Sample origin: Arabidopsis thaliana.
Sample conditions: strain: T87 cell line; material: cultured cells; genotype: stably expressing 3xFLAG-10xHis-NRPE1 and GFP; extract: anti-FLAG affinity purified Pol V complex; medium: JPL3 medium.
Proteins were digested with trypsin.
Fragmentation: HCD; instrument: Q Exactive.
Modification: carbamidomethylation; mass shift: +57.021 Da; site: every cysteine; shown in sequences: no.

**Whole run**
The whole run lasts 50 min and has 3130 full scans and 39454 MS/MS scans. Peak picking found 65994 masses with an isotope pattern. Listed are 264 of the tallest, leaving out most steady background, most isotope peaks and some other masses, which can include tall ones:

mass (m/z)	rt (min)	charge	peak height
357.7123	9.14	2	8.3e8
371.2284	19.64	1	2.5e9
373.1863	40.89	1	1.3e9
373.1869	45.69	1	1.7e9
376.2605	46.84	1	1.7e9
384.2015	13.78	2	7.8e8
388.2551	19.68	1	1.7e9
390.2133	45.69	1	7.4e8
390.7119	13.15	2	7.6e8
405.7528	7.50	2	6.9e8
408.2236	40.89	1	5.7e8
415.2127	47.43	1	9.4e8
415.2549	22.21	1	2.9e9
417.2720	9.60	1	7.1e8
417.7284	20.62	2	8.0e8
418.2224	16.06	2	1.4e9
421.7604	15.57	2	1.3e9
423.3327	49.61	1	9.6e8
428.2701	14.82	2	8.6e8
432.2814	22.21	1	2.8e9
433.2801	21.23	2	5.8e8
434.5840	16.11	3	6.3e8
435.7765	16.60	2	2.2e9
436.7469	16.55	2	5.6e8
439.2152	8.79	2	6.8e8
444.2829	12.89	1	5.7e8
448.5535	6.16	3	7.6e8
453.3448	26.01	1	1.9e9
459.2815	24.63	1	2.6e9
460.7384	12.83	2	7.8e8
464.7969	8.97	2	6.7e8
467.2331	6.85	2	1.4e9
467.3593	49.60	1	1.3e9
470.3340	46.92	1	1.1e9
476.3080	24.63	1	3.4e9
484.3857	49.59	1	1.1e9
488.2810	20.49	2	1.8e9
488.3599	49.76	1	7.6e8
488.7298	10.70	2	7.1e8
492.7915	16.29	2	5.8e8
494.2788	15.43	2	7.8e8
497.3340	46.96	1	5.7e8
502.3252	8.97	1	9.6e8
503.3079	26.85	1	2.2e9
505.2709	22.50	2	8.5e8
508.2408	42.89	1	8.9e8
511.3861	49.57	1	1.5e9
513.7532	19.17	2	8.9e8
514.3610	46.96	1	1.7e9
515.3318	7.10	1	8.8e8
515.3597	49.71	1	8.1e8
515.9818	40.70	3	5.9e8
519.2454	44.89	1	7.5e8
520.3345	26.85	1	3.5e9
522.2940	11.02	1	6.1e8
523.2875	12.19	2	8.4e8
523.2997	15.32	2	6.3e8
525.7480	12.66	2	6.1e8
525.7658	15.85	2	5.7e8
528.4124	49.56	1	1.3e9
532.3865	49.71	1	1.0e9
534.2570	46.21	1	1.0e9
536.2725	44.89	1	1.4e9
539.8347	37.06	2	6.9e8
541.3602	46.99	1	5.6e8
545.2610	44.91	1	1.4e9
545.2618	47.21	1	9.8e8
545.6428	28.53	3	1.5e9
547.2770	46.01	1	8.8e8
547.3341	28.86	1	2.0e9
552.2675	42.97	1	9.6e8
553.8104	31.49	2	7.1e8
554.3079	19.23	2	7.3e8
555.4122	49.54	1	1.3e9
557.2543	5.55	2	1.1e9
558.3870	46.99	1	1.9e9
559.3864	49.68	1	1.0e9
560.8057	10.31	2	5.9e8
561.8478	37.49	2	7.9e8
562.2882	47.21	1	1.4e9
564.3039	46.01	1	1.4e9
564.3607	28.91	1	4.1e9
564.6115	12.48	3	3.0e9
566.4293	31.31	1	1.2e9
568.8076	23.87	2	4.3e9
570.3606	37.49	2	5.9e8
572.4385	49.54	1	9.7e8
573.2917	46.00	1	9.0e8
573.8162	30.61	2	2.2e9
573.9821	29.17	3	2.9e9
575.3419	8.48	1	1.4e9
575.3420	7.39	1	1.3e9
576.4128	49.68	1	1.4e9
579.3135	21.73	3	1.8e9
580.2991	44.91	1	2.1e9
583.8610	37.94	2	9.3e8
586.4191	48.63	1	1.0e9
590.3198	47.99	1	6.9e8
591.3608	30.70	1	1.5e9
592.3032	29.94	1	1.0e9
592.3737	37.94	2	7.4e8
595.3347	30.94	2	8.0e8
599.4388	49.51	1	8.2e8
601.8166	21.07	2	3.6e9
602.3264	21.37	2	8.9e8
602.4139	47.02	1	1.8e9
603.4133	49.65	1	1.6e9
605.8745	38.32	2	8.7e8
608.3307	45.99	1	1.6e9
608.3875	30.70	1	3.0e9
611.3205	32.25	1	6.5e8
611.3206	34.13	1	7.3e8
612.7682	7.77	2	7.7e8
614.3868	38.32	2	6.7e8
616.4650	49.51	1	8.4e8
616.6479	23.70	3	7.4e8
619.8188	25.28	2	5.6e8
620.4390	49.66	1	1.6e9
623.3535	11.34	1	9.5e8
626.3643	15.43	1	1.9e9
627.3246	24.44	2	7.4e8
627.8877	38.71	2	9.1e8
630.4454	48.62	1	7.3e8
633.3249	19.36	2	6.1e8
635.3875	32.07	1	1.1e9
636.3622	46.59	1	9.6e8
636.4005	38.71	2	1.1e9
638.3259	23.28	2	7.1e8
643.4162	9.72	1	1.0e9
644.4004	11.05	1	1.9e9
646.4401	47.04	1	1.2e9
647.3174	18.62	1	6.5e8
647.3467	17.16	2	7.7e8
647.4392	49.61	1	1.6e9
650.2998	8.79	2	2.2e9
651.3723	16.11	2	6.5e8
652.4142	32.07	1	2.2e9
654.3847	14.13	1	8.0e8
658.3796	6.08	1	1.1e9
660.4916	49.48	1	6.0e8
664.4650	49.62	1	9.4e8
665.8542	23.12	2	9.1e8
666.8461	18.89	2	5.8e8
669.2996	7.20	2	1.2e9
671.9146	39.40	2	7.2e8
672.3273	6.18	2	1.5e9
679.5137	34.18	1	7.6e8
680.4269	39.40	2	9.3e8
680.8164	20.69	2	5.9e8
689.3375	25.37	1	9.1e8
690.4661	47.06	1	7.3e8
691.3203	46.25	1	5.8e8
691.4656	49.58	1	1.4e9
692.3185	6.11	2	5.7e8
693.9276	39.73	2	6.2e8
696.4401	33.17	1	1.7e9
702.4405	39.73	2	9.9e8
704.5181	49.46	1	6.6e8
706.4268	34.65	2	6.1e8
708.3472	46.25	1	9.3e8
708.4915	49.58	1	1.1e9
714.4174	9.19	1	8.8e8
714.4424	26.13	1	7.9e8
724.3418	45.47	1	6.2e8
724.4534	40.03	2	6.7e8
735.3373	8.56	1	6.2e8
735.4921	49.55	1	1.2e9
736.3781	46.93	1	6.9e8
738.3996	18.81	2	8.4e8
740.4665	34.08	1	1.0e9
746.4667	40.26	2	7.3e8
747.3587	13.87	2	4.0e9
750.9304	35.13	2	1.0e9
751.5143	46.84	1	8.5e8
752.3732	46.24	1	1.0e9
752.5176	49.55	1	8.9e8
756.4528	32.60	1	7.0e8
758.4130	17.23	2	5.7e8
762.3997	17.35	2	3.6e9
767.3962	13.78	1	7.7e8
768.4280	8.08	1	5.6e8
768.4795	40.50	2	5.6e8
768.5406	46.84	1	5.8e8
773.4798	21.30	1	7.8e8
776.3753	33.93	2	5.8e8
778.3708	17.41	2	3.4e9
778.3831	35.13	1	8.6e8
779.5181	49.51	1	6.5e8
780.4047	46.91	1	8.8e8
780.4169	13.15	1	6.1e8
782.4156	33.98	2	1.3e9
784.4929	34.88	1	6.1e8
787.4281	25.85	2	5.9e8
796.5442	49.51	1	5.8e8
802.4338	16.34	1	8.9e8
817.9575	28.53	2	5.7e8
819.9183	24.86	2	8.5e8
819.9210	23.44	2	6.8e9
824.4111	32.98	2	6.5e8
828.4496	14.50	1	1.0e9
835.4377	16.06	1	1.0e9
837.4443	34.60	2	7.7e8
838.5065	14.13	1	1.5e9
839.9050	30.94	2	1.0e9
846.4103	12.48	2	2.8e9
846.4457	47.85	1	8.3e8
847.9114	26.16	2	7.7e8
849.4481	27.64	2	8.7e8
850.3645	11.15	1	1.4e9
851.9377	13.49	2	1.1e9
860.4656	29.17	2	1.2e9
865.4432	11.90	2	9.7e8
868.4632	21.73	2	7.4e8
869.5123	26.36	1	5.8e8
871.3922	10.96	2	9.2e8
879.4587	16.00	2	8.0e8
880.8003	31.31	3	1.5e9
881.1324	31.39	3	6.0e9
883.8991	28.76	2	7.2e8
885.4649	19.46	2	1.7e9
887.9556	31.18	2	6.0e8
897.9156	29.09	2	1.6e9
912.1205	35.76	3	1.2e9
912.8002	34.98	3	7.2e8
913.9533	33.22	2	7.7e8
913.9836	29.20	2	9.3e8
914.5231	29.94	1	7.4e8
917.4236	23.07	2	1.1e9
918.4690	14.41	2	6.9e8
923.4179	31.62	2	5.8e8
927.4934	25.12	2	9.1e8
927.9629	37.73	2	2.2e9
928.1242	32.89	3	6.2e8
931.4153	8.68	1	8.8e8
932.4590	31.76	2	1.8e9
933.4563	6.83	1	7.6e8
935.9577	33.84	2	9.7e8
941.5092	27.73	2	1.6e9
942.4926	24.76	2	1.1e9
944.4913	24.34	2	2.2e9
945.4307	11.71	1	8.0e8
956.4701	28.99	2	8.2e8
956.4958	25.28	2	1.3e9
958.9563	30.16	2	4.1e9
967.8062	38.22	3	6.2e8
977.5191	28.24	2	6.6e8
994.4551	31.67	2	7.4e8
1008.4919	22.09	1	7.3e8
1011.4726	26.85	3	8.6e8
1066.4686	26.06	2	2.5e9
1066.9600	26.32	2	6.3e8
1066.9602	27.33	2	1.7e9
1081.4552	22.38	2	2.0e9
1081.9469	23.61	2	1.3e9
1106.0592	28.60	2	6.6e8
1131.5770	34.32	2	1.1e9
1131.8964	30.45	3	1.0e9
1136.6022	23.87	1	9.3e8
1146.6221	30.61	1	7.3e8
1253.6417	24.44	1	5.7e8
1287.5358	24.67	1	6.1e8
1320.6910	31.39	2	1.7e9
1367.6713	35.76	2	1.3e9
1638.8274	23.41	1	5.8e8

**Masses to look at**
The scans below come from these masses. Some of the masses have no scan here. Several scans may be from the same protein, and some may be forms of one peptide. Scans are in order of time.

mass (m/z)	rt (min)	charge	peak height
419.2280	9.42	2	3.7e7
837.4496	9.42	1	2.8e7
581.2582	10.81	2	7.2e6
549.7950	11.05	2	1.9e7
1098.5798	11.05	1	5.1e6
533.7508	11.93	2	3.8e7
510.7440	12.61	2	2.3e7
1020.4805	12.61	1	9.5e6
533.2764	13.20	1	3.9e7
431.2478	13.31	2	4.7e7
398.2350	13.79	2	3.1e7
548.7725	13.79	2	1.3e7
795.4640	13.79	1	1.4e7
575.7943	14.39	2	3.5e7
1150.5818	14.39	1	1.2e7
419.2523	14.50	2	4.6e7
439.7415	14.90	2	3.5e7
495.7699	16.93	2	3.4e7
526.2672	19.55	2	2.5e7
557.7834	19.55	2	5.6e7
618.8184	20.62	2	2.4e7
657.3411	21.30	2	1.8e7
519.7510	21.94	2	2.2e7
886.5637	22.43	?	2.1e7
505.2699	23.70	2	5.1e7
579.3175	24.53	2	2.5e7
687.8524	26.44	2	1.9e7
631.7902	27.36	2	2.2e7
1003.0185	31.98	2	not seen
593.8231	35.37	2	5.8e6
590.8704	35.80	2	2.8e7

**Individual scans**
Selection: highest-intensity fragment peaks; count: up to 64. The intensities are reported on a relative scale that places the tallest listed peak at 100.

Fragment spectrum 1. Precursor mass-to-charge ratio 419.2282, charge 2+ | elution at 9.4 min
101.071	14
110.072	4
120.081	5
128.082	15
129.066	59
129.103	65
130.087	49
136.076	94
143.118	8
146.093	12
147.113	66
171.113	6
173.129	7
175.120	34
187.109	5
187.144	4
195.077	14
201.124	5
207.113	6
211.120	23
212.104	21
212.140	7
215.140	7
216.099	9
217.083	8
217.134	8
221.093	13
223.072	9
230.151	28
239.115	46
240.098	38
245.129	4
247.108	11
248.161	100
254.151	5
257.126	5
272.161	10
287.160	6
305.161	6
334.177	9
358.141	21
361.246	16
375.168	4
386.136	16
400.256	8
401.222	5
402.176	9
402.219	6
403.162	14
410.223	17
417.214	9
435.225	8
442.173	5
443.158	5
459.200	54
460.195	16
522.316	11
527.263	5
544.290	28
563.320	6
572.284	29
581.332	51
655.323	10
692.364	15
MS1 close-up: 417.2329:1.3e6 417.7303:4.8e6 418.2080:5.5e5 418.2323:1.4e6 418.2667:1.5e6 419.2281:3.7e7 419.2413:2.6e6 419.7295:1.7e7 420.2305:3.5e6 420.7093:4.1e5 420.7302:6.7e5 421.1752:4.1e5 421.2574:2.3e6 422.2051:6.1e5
Putative peptide: QQYGLTK - fairly confident
Ion assignments:
101.071 → a1
129.103 → y1-H2O
130.087 → y1-NH3
136.076 → Y immonium
143.118 → internal-GL-CO
147.113 → y1
171.113 → internal-GL
187.144 → internal-LT-CO
201.124 → y4-NH3++
215.140 → internal-LT
221.093 → internal-YG
230.151 → y2-H2O
239.115 → b2-H2O
240.098 → b2-NH3
248.161 → y2
254.151 → internal-GLT-H2O
257.126 → b2
272.161 → internal-GLT
334.177 → internal-YGL
361.246 → y3
400.256 → y4-H2O
402.176 → b3-H2O
403.162 → b3-NH3
410.223 → prec-H2O++
435.225 → internal-YGLT
459.200 → b4-H2O
563.320 → y5-H2O
572.284 → b5-H2O
581.332 → y5
692.364 → y6-NH3

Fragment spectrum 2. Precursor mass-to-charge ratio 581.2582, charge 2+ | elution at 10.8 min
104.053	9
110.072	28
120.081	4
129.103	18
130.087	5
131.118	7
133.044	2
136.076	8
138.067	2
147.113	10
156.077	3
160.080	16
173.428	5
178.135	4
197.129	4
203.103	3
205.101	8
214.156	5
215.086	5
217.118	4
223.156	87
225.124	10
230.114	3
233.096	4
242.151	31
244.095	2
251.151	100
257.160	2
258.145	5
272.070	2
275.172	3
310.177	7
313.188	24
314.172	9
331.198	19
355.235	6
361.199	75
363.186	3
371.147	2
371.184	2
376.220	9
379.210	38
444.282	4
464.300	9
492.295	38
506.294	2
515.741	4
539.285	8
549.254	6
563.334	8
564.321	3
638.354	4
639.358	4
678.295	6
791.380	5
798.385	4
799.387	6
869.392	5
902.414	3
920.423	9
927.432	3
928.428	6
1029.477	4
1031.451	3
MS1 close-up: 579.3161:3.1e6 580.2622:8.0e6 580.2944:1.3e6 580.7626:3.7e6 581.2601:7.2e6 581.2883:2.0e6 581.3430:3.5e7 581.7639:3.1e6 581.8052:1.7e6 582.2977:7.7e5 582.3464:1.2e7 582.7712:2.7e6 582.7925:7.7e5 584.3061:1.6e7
Putative peptide: MTECVYTQK at M+2 - fairly confident
Ion assignments:
104.053 → M immonium
129.103 → y1-H2O
130.087 → y1-NH3
133.044 → C(cam) immonium
136.076 → Y immonium
147.113 → y1
205.101 → a2
215.086 → b2-H2O
233.096 → b2
257.160 → y2-H2O
258.145 → y2-NH3
275.172 → y2
376.220 → y3
539.285 → y4
638.354 → y5
639.358 → y5 isotope
798.385 → y6
799.387 → y6 isotope
927.432 → y7
928.428 → y7 isotope

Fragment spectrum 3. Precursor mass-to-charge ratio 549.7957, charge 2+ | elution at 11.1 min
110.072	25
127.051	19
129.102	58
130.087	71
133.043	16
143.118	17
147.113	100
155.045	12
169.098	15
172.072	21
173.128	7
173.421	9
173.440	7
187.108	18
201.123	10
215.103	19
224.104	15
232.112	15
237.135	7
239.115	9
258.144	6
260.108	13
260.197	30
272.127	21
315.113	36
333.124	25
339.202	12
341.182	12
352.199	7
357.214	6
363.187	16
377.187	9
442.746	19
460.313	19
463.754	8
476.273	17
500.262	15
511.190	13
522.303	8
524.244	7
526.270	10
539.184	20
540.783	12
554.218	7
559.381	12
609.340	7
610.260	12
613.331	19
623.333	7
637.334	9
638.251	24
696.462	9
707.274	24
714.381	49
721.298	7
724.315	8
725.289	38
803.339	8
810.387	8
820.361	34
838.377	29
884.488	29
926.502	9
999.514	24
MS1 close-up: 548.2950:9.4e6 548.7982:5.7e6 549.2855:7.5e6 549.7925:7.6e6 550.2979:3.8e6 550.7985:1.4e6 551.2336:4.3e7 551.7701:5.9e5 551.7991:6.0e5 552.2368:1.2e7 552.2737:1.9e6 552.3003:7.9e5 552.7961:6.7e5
Putative peptide: VDGITHLSEK - confident
Ion assignments:
110.072 → H immonium
129.102 → y1-H2O
130.087 → y1-NH3
147.113 → y1
187.108 → a2
215.103 → b2
258.144 → y2-H2O
272.127 → b3
352.199 → internal-ITH
363.187 → y3
442.746 → y8++
476.273 → y4
500.262 → y9++
613.331 → y5
714.381 → y6
884.488 → y8
999.514 → y9

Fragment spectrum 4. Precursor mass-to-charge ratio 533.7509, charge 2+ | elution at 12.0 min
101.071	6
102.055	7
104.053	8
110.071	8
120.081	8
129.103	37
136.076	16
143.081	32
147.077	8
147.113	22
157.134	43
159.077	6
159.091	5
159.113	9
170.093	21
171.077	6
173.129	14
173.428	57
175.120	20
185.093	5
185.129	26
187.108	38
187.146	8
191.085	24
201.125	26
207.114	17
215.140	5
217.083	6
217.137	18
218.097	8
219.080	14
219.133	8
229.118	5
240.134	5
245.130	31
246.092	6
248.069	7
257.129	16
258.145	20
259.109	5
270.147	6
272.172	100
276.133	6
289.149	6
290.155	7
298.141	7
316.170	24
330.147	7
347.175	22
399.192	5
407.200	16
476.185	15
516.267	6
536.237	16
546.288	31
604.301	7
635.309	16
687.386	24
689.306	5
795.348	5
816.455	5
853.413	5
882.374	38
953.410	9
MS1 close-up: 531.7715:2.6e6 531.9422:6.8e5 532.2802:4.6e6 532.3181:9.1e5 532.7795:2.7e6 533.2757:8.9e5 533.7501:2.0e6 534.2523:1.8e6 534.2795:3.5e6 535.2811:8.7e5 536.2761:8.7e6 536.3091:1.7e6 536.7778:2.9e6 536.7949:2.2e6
Putative peptide: LASCVEMEK - confident
Ion assignments:
102.055 → E immonium
104.053 → M immonium
129.103 → y1-H2O
147.113 → y1
157.134 → a2
185.129 → b2
258.145 → y2-H2O
407.200 → y3
476.185 → internal-SCVE
536.237 → y4
635.309 → y5
795.348 → y6
882.374 → y7
953.410 → y8

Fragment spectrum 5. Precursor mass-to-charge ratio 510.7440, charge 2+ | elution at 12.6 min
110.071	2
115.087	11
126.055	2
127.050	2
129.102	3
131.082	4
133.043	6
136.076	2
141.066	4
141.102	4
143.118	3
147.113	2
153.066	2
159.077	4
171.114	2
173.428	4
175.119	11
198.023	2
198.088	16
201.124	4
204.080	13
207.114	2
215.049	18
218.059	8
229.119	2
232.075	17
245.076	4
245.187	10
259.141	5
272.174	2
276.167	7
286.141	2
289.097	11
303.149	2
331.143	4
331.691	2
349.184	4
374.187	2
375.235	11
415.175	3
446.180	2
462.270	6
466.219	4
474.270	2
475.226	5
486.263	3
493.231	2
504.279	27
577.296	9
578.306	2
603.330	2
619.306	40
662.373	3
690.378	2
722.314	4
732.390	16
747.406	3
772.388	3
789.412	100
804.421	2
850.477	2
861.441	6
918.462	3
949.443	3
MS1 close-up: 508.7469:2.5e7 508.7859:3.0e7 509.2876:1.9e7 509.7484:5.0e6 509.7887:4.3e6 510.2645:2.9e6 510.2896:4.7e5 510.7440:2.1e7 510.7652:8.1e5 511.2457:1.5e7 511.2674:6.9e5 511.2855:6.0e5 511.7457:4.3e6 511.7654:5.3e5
Putative peptide: ACGLDEVTR - confident
Ion assignments:
133.043 → C(cam) immonium
143.118 → internal-GL-CO
171.114 → internal-GL
175.119 → y1
201.124 → internal-VT
204.080 → a2
218.059 → internal-CG
229.119 → internal-LD
232.075 → b2
245.076 → internal-DE
259.141 → y2-NH3
276.167 → y2
286.141 → internal-GLD
289.097 → b3
331.143 → internal-CGL
375.235 → y3
466.219 → y8-H2O++
475.226 → y8++
486.263 → y4-H2O
504.279 → y4
619.306 → y5
732.390 → y6
772.388 → y7-NH3
789.412 → y7
949.443 → y8

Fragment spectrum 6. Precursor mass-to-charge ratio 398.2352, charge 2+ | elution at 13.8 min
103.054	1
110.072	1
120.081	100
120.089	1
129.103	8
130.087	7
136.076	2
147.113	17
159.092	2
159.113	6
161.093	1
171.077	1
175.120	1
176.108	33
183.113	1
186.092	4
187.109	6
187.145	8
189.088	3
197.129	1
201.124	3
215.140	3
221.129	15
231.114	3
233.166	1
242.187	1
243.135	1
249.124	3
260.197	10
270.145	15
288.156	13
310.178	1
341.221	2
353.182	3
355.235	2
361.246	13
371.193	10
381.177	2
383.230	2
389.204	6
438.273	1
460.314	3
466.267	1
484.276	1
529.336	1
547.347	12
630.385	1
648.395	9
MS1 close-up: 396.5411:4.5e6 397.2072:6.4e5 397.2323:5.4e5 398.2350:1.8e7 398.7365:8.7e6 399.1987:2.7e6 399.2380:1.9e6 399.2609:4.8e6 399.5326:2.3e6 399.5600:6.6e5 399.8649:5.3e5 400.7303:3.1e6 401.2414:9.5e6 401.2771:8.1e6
Putative peptide: FTSVTIK - confident
Ion assignments:
120.081 → F immonium
129.103 → y1-H2O
130.087 → y1-NH3
147.113 → y1
159.113 → internal-SV-CO
161.093 → internal-TS-CO
171.077 → internal-TS-H2O
183.113 → internal-VT-H2O
187.109 → internal-SV
187.145 → internal-TI-CO
189.088 → internal-TS
197.129 → internal-TI-H2O
201.124 → internal-VT
215.140 → internal-TI
221.129 → a2
231.114 → b2-H2O
242.187 → y2-H2O
249.124 → b2
260.197 → y2
270.145 → internal-TSV-H2O
288.156 → internal-TSV
361.246 → y3
389.204 → internal-TSVT
460.314 → y4
529.336 → y5-H2O
547.347 → y5
630.385 → y6-H2O
648.395 → y6

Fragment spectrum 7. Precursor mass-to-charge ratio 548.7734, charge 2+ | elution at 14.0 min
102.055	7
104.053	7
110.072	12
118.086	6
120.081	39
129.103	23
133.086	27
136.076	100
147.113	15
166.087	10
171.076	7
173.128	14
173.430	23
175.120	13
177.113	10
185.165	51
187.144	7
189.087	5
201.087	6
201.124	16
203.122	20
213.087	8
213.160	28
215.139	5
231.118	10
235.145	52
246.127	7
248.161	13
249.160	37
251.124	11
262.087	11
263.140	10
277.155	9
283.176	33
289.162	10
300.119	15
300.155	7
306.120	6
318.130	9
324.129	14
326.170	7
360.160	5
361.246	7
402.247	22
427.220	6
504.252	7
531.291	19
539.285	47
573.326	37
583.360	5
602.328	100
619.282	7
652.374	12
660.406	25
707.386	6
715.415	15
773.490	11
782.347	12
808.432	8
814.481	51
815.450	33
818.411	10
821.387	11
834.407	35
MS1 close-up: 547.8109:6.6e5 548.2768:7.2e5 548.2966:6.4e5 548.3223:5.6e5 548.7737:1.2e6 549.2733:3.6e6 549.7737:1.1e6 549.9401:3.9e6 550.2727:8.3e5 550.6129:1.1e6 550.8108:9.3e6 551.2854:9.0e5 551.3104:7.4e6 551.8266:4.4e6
Putative peptide: YVTCPDITK - leaning
Ion assignments:
129.103 → y1-H2O
136.076 → Y immonium
147.113 → y1
235.145 → a2
248.161 → y2
263.140 → b2
326.170 → internal-PDI
361.246 → y3
427.220 → internal-PDIT
573.326 → y5
834.407 → y7

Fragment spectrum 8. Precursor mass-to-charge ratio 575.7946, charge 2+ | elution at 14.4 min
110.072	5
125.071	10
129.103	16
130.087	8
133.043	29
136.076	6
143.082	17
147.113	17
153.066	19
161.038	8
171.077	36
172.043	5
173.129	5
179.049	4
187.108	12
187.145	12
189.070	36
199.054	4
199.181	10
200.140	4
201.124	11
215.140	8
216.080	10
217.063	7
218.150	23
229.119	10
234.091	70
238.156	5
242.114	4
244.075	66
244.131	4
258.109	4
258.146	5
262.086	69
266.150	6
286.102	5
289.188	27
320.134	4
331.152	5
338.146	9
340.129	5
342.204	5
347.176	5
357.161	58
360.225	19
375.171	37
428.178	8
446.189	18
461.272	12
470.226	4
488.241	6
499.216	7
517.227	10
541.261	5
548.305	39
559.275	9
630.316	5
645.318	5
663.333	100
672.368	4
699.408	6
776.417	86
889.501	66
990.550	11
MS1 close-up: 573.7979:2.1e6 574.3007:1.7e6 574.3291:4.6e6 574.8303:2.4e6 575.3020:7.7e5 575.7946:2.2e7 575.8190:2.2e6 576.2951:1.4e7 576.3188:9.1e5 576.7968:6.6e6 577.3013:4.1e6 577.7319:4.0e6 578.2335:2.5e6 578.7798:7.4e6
Putative peptide: CTLIDSTAAAK - confident
Ion assignments:
129.103 → y1-H2O
130.087 → y1-NH3
133.043 → a1
143.082 → internal-AA
147.113 → y1
187.145 → internal-TL-CO
200.140 → y2-H2O
201.124 → y2-NH3
215.140 → internal-TL
218.150 → y2
229.119 → internal-ID
234.091 → a2
244.075 → b2-H2O
244.131 → internal-TAA
262.086 → b2
289.188 → y3
342.204 → internal-LID
347.176 → a3
357.161 → b3-H2O
360.225 → y4
375.171 → b3
461.272 → y5
548.305 → y6
645.318 → y7-H2O
663.333 → y7
776.417 → y8
889.501 → y9
990.550 → y10

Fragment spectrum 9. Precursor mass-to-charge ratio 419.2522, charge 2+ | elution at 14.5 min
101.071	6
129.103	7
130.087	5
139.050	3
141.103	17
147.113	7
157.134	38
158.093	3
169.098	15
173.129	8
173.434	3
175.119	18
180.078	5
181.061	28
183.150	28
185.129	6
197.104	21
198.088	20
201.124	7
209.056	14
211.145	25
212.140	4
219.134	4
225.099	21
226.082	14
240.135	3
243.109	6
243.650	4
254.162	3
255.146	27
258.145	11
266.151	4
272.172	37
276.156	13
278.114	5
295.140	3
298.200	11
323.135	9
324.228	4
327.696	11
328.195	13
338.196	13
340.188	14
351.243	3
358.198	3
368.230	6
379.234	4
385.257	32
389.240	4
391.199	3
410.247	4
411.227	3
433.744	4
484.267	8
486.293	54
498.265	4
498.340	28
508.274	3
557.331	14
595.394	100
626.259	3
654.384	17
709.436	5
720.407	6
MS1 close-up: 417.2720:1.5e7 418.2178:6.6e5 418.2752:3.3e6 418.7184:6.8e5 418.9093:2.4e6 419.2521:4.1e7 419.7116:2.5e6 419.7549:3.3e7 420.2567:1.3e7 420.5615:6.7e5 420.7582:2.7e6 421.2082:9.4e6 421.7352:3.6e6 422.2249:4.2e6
Putative peptide: QNPLLPR - confident
Ion assignments:
101.071 → a1
158.093 → y1-NH3
175.119 → y1
225.099 → b2-H2O
226.082 → b2-NH3
243.109 → b2
254.162 → y2-H2O
255.146 → y2-NH3
272.172 → y2
298.200 → y5++
323.135 → b3-NH3
324.228 → internal-PLL
368.230 → y3-NH3
385.257 → y3
410.247 → prec-H2O++
498.340 → y4
595.394 → y5
709.436 → y6

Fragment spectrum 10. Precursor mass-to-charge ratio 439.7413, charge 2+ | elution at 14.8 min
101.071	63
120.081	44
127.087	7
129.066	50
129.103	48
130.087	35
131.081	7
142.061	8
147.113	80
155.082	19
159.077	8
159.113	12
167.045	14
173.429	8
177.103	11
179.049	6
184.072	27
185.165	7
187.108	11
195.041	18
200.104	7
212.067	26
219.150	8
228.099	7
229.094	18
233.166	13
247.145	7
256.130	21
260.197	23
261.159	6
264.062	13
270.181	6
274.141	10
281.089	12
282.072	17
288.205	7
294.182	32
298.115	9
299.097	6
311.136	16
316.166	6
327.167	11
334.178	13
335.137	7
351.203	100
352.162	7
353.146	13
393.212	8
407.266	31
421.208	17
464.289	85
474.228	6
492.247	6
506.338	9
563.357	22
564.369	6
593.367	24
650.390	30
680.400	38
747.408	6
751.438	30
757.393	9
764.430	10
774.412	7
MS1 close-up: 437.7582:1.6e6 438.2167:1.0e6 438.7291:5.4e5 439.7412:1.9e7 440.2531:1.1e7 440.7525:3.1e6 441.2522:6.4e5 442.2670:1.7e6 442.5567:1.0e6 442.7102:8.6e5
Putative peptide: NNSVIGFK - confident
Ion assignments:
120.081 → F immonium
129.103 → y1-H2O
130.087 → y1-NH3
147.113 → y1
159.113 → internal-SV-CO
187.108 → internal-SV
212.067 → b2-NH3
229.094 → b2
270.181 → internal-VIG
294.182 → y2
298.115 → b3-H2O
299.097 → b3-NH3
334.178 → y3-NH3
351.203 → y3
464.289 → y4
563.357 → y5
650.390 → y6
747.408 → y7-NH3
764.430 → y7

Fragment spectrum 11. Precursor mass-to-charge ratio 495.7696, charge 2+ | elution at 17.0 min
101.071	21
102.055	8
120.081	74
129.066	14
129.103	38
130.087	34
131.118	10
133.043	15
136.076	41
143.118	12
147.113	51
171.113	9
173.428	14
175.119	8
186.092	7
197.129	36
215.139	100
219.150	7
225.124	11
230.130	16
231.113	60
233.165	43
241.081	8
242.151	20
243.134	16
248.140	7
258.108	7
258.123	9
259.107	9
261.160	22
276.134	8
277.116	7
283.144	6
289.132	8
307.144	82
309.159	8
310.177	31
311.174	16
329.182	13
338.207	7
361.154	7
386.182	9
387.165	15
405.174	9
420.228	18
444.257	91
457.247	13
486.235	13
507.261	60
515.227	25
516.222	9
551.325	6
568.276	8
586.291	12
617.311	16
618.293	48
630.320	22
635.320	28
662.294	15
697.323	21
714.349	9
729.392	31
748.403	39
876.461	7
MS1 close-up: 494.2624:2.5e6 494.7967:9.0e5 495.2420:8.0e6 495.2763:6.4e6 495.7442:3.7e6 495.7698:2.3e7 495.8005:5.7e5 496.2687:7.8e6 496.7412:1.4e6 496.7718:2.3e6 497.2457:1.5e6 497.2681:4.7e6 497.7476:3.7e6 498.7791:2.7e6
Putative peptide: EILQSICK - confident
Ion assignments:
101.071 → Q immonium
102.055 → a1
129.103 → y1-H2O
130.087 → y1-NH3
133.043 → C(cam) immonium
147.113 → y1
215.139 → a2
225.124 → b2-H2O
243.134 → b2
289.132 → y2-H2O
307.144 → y2
309.159 → y5-H2O++
311.174 → internal-LQS-H2O
329.182 → internal-LQS
338.207 → b3-H2O
361.154 → internal-SIC
420.228 → y3
507.261 → y4
617.311 → y5-H2O
618.293 → y5-NH3
635.320 → y5
748.403 → y6

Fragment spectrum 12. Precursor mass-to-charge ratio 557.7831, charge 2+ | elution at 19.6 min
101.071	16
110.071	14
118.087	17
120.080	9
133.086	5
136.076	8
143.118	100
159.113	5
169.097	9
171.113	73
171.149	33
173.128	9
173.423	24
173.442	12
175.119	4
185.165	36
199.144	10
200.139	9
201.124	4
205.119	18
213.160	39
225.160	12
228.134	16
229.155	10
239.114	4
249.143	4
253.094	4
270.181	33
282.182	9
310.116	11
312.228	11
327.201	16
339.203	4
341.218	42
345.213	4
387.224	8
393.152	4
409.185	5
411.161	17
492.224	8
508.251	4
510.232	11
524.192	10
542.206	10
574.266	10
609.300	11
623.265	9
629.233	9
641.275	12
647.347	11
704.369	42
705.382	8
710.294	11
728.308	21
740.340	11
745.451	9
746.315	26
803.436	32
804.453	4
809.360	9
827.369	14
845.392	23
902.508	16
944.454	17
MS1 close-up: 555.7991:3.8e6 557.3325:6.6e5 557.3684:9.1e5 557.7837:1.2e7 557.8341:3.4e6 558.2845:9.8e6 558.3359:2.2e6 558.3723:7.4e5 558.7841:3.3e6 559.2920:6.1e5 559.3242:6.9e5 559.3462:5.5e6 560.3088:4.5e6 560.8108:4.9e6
Putative peptide: AVVVGDHTMSV - confident
Ion assignments:
110.071 → H immonium
118.087 → y1
143.118 → a2
171.113 → b2
205.119 → y2
270.181 → b3
310.116 → internal-GDH
409.185 → internal-VGDH
411.161 → internal-GDHT
574.266 → y5
728.308 → y7-H2O
746.315 → y7
827.369 → y8-H2O
845.392 → y8
944.454 → y9

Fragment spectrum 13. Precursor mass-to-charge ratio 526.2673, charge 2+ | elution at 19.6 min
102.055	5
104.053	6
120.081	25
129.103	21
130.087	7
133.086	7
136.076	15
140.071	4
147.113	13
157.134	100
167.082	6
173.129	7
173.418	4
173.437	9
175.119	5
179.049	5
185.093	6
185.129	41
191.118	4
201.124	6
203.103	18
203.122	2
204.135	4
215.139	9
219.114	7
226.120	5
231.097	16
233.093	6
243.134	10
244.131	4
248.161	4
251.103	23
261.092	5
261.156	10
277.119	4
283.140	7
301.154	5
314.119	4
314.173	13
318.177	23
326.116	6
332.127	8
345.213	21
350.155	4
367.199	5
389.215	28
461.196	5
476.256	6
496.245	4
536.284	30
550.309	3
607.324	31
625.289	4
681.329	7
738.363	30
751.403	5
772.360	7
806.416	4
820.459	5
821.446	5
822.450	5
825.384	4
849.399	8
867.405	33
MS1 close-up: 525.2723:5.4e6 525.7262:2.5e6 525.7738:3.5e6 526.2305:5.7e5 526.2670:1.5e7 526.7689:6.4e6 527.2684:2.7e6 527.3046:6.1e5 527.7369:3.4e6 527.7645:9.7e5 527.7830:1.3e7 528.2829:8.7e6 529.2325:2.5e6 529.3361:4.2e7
Putative peptide: ALEMAFAGNK - confident
Ion assignments:
102.055 → E immonium
104.053 → M immonium
120.081 → F immonium
129.103 → y1-H2O
130.087 → y1-NH3
147.113 → y1
157.134 → a2
185.129 → b2
191.118 → internal-AF-CO
215.139 → internal-LE-CO
219.114 → internal-AF
243.134 → internal-LE
244.131 → y2-NH3
261.092 → internal-EM
261.156 → y2
301.154 → y3-NH3
314.119 → internal-EMA-H2O
314.173 → b3
318.177 → y3
332.127 → internal-EMA
350.155 → internal-MAF
389.215 → y4
536.284 → y5
607.324 → y6
738.363 → y7
849.399 → y8-H2O
867.405 → y8

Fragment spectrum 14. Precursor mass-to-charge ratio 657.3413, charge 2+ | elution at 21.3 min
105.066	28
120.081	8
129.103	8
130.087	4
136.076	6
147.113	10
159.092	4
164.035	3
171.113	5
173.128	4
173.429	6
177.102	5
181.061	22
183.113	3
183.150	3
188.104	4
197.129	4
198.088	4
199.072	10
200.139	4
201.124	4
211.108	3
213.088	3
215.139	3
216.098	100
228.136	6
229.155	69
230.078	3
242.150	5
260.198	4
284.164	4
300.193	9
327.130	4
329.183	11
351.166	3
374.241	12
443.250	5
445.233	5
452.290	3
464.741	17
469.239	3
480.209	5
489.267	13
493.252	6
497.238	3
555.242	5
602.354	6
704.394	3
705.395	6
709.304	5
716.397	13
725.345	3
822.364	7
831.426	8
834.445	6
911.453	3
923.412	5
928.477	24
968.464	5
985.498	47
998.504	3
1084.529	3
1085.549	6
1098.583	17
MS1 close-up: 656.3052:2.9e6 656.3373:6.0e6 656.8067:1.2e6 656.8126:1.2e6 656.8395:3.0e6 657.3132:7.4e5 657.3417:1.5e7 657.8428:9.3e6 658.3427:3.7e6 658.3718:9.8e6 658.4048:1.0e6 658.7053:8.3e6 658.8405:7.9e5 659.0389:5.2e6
Putative peptide: SQLGPDNLDNLK - confident
Ion assignments:
129.103 → y1-H2O
130.087 → y1-NH3
147.113 → y1
171.113 → internal-LG
188.104 → a2
198.088 → b2-H2O
199.072 → b2-NH3
200.139 → internal-NL-CO
213.088 → internal-PD
216.098 → b2
228.136 → internal-NL
230.078 → internal-DN
242.150 → internal-QL
260.198 → y2
327.130 → internal-PDN
329.183 → b3
374.241 → y3
464.741 → y8++
489.267 → y4
493.252 → y9++
555.242 → internal-PDNLD
602.354 → y5
716.397 → y6
831.426 → y7
911.453 → y8-NH3
923.412 → b9-NH3
928.477 → y8
968.464 → y9-NH3
985.498 → y9
1098.583 → y10

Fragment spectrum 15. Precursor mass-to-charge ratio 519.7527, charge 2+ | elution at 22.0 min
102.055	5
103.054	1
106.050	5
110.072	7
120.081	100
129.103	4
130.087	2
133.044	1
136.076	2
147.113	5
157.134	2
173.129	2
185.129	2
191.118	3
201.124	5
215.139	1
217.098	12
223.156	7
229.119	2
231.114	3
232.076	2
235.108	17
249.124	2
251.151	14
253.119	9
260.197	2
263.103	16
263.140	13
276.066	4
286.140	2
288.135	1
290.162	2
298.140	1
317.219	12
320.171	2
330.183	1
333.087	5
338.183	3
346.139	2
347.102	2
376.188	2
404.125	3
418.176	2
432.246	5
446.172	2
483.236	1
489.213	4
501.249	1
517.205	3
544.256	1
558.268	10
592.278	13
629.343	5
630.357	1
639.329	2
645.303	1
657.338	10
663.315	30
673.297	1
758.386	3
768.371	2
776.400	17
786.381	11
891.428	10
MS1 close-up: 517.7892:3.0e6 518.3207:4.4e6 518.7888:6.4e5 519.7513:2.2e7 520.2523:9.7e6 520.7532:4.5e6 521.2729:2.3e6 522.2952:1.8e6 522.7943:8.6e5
Putative peptide: FDIACDGLK - confident
Ion assignments:
120.081 → F immonium
129.103 → y1-H2O
130.087 → y1-NH3
133.044 → C(cam) immonium
147.113 → y1
157.134 → internal-IA-CO
185.129 → internal-IA
201.124 → internal-DI-CO
229.119 → internal-DI
232.076 → internal-AC
235.108 → a2
260.197 → y2
263.103 → b2
276.066 → internal-CD
286.140 → internal-DGL
317.219 → y3
333.087 → internal-CDG
347.102 → internal-ACD
376.188 → b3
404.125 → internal-ACDG
432.246 → y4
446.172 → internal-CDGL
592.278 → y5
645.303 → y6-H2O
663.315 → y6
758.386 → y7-H2O
776.400 → y7
891.428 → y8

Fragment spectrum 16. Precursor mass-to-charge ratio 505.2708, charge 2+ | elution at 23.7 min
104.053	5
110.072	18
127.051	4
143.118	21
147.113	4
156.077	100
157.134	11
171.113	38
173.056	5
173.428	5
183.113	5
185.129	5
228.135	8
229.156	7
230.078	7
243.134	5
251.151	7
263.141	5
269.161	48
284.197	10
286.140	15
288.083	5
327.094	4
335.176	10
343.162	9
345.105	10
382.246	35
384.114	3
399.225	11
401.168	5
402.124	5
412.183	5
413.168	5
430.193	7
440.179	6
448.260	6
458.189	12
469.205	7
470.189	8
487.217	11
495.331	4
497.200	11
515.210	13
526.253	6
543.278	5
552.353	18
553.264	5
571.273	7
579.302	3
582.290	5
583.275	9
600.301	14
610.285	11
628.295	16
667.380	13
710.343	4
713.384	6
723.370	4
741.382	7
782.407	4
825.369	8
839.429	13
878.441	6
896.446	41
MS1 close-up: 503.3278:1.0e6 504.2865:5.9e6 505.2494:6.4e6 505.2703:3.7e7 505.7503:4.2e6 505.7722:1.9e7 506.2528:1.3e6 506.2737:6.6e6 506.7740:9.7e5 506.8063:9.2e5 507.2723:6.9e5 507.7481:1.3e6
Putative peptide: LGGDDGILLH - confident
Ion assignments:
110.072 → H immonium
143.118 → a2
156.077 → y1
171.113 → b2
173.056 → internal-GD
228.135 → b3
230.078 → internal-GGD
251.151 → y2-H2O
269.161 → y2
284.197 → internal-GIL
286.140 → internal-DGI
288.083 → internal-GDD
343.162 → b4
345.105 → internal-GGDD
382.246 → y3
399.225 → internal-DGIL
401.168 → internal-DDGI
430.193 → a5
440.179 → b5-H2O
458.189 → b5
487.217 → a6
495.331 → y4
497.200 → b6-H2O
515.210 → b6
552.353 → y5
600.301 → a7
610.285 → b7-H2O
628.295 → b7
667.380 → y6
713.384 → a8
723.370 → b8-H2O
741.382 → b8
782.407 → y7
839.429 → y8
878.441 → y9-H2O
896.446 → y9

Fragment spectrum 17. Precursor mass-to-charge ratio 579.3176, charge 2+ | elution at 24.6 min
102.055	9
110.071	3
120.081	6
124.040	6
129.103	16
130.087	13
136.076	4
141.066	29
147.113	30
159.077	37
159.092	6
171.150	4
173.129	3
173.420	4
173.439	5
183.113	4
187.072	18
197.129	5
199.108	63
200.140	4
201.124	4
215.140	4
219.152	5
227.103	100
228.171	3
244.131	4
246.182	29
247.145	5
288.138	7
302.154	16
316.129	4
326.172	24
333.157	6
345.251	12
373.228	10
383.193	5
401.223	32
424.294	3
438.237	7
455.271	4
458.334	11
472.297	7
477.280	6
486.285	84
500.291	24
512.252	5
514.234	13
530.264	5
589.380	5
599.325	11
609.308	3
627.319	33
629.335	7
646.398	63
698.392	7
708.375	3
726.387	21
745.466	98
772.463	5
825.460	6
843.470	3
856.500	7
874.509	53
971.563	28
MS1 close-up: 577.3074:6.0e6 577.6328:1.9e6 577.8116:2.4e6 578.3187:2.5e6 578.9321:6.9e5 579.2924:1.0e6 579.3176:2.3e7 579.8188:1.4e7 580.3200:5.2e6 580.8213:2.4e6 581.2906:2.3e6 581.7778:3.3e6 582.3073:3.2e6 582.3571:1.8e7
Putative peptide: GEPEVGMLVVK - confident
Ion assignments:
102.055 → E immonium
129.103 → y1-H2O
130.087 → y1-NH3
147.113 → y1
159.077 → a2
187.072 → b2
199.108 → internal-EP-CO
227.103 → internal-EP
228.171 → y2-H2O
246.182 → y2
288.138 → internal-VGM
302.154 → internal-GML
326.172 → internal-PEV
345.251 → y3
383.193 → internal-PEVG
401.223 → internal-VGML
458.334 → y4
477.280 → y9-H2O++
486.285 → y9++
514.234 → internal-PEVGM
589.380 → y5
627.319 → internal-PEVGML
646.398 → y6
745.466 → y7
856.500 → y8-H2O
874.509 → y8
971.563 → y9

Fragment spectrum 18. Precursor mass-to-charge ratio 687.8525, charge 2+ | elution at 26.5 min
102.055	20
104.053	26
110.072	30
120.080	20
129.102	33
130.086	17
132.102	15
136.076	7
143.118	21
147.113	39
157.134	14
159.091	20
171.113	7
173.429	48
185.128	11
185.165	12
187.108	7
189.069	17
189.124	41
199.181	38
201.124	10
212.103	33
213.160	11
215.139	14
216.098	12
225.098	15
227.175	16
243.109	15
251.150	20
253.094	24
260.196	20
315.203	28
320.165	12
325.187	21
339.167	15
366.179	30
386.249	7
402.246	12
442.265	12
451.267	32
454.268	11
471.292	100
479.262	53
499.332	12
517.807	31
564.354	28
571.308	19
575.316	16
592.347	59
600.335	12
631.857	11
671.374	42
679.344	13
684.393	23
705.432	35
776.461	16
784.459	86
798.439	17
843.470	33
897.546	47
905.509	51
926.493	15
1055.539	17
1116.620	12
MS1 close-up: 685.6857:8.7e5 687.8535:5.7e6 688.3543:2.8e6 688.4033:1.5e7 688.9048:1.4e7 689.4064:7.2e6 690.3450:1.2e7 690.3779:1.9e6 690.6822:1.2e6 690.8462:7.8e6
Putative peptide: KALEEINQEMGL - fairly confident
Ion assignments:
102.055 → E immonium
104.053 → M immonium
132.102 → y1
171.113 → y2-H2O
189.124 → y2
320.165 → y3
442.265 → b4
571.308 → b5
679.344 → prec-NH3++
684.393 → b6
798.439 → b7
926.493 → b8
1055.539 → b9

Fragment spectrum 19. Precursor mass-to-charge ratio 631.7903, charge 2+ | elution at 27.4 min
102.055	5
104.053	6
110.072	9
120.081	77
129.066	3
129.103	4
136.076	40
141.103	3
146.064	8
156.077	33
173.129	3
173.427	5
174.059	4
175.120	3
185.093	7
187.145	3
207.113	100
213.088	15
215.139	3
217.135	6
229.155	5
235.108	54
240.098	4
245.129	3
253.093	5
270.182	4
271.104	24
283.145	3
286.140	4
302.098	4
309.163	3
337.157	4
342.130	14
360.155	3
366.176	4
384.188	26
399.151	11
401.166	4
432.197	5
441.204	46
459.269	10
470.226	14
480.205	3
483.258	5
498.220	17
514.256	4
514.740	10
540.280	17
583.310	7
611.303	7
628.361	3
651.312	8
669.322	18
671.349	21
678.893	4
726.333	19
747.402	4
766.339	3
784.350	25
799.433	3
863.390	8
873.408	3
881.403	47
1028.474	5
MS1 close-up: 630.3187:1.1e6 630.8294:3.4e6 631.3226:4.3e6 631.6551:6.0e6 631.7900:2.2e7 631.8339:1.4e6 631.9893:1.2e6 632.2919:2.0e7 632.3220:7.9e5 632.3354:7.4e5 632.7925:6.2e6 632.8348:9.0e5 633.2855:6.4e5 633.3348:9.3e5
Putative peptide: AYFPDEGVLDH - confident
Ion assignments:
102.055 → E immonium
110.072 → H immonium
120.081 → F immonium
136.076 → Y immonium
156.077 → y1
185.093 → internal-PD-CO
207.113 → a2
213.088 → internal-PD
217.135 → internal-FP-CO
235.108 → b2
245.129 → internal-FP
253.093 → y2-H2O
270.182 → internal-GVL
271.104 → y2
286.140 → internal-EGV
302.098 → internal-DEG
342.130 → internal-PDE
360.155 → internal-FPD
366.176 → y3-H2O
384.188 → y3
399.151 → internal-PDEG
401.166 → internal-DEGV
432.197 → y8-H2O++
441.204 → y8++
483.258 → y4
498.220 → internal-PDEGV
514.740 → y9++
540.280 → y5
611.303 → internal-PDEGVL
651.312 → y6-H2O
669.322 → y6
766.339 → y7-H2O
784.350 → y7
863.390 → y8-H2O
881.403 → y8
1028.474 → y9

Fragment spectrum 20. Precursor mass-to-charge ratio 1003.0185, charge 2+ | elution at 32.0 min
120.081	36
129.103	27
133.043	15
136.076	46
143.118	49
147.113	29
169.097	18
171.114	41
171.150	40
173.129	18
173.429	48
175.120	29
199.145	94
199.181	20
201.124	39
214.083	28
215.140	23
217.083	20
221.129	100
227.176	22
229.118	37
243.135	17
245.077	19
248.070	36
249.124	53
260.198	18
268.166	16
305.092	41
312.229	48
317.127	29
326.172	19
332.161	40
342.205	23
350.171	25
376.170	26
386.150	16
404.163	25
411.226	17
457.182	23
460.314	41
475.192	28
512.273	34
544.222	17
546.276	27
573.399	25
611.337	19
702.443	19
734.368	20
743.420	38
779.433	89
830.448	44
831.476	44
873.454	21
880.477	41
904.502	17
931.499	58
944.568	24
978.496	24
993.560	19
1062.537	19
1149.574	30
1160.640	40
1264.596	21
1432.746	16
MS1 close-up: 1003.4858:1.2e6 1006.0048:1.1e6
Putative peptide: VVILDEADSMTSGAQQALR at M+1 - fairly confident
Ion assignments:
171.150 → a2
175.120 → y1
199.145 → b2
312.229 → b3
342.205 → internal-ILD
743.420 → y7
830.448 → y8
931.499 → y9
1062.537 → y10
1149.574 → y11
1264.596 → y12

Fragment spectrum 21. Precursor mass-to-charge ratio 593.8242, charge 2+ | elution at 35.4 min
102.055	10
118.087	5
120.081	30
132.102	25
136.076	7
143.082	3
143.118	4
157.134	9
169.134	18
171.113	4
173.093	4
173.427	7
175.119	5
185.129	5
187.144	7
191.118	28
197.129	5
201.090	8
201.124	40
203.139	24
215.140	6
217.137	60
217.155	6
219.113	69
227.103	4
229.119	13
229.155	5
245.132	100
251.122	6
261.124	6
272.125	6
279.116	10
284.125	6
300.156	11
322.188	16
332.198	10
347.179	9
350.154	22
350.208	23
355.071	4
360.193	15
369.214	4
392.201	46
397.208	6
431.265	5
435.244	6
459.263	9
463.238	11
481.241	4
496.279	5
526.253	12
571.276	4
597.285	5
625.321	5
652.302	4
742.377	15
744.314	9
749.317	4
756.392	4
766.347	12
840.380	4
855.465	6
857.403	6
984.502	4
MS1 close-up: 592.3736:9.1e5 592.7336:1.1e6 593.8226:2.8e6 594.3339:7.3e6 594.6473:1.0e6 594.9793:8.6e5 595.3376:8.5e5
Putative peptide: VPYVPEGLEAI - confident
Ion assignments:
102.055 → E immonium
132.102 → y1
136.076 → Y immonium
169.134 → a2
185.129 → y2-H2O
197.129 → b2
203.139 → y2
332.198 → a3
360.193 → b3
431.265 → a4
459.263 → b4
742.377 → b7
855.465 → b8
984.502 → b9

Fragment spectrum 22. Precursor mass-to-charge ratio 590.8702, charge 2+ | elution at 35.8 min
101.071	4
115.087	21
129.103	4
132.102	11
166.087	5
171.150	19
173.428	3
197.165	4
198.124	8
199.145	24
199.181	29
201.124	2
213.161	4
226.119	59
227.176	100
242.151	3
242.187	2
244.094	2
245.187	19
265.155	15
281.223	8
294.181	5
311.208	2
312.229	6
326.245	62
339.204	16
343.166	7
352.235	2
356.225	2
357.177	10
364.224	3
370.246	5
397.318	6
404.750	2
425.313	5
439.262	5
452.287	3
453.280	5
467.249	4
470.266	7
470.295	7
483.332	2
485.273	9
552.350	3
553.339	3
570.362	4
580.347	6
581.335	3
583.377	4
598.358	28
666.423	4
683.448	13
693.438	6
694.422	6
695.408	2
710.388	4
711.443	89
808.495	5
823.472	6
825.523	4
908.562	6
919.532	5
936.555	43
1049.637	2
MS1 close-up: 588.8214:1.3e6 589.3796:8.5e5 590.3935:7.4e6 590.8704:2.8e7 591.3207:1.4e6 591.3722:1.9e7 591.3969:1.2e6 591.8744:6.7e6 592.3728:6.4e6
Putative peptide: KLQDILPQII - confident
Ion assignments:
101.071 → Q immonium
132.102 → y1
227.176 → y2-H2O
242.187 → b2
245.187 → y2
339.204 → internal-LPQ
352.235 → b3-H2O
356.225 → b6++
357.177 → internal-LQD
370.246 → b3
404.750 → b7++
452.287 → y4-H2O
470.266 → internal-LQDI
470.295 → y4
485.273 → b4
570.362 → a5
580.347 → b5-H2O
581.335 → b5-NH3
583.377 → y5
598.358 → b5
683.448 → a6
693.438 → b6-H2O
694.422 → b6-NH3
711.443 → b6
808.495 → b7
908.562 → a8
919.532 → b8-NH3
936.555 → b8
1049.637 → b9

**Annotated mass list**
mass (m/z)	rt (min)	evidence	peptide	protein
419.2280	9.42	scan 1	QQYGLTK	Aluminum induced protein with YGL and LRDR motifs (Q9LIL3)
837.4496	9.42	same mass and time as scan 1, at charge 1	QQYGLTK	Aluminum induced protein with YGL and LRDR motifs (Q9LIL3)
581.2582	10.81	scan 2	MTECVYTQK at M+2	At1g74260
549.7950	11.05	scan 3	VDGITHLSEK	At1g74260
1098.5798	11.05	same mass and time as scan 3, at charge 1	VDGITHLSEK	At1g74260
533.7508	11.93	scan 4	LASCVEMEK	At1g74260
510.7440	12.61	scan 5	ACGLDEVTR	At1g74260
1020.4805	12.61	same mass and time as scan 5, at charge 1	ACGLDEVTR	At1g74260
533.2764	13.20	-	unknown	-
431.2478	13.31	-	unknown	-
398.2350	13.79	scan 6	FTSVTIK	At1g74260
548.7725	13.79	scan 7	YVTCPDITK (uncertain)	At1g74260, if the peptide is right
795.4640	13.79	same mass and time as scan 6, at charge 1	FTSVTIK	At1g74260
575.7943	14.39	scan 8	CTLIDSTAAAK	At1g74260
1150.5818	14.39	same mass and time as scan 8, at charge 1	CTLIDSTAAAK	At1g74260
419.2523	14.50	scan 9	QNPLLPR	Aluminum induced protein with YGL and LRDR motifs (Q9LIL3)
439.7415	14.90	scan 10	NNSVIGFK	At1g74260
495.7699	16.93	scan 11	EILQSICK	At1g74260
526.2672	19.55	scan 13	ALEMAFAGNK	At1g74260
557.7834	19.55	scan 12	AVVVGDHTMSV	At1g74260
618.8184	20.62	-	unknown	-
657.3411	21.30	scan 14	SQLGPDNLDNLK	At1g73230
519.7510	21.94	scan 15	FDIACDGLK	RFC2
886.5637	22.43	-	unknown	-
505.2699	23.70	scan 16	LGGDDGILLH	At1g74260
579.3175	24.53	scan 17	GEPEVGMLVVK	At1g74260
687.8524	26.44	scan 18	KALEEINQEMGL	At1g74260
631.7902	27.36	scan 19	AYFPDEGVLDH	At1g74260
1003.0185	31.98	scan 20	VVILDEADSMTSGAQQALR at M+1	RFC2
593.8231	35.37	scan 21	VPYVPEGLEAI	RFC2
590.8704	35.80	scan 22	KLQDILPQII	At1g73230 (or a close relative)

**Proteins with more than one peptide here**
- Scans 1 and 9: 2 peptides of Aluminum induced protein with YGL and LRDR motifs (At3g22850, Q9LIL3). These scans cover residues 61-67 and 91-97 of its 248 residues.
- Scans 2, 3, 4, 5, 6, 8, 10, 11, 12, 13, 16, 17, 18 and 19: 14 peptides of Probable phosphoribosylformylglycinamidine synthase, chloroplastic/mitochondrial (At1g74260, Q9M8D3). These scans cover residues 195-203, 234-242, 266-277, 348-355, 526-536, 625-635, 657-664, 682-692, 924-933, 999-1008, 1071-1080, 1101-1109, 1275-1281 and 1307-1317 of its 1407 residues. Scan 7 may belong here too.
- Scans 14 and 22: 2 peptides of Nascent polypeptide-associated complex subunit beta (At1g73230, Q9CAT7). These scans cover residues 92-113 of its 165 residues. 1 of the peptides could also come from a close relative.
- Scans 15, 20 and 21: 3 peptides of Replication factor C subunit 2 (RFC2, Q9CAM7). These scans cover residues 116-134, 190-200 and 254-262 of its 333 residues.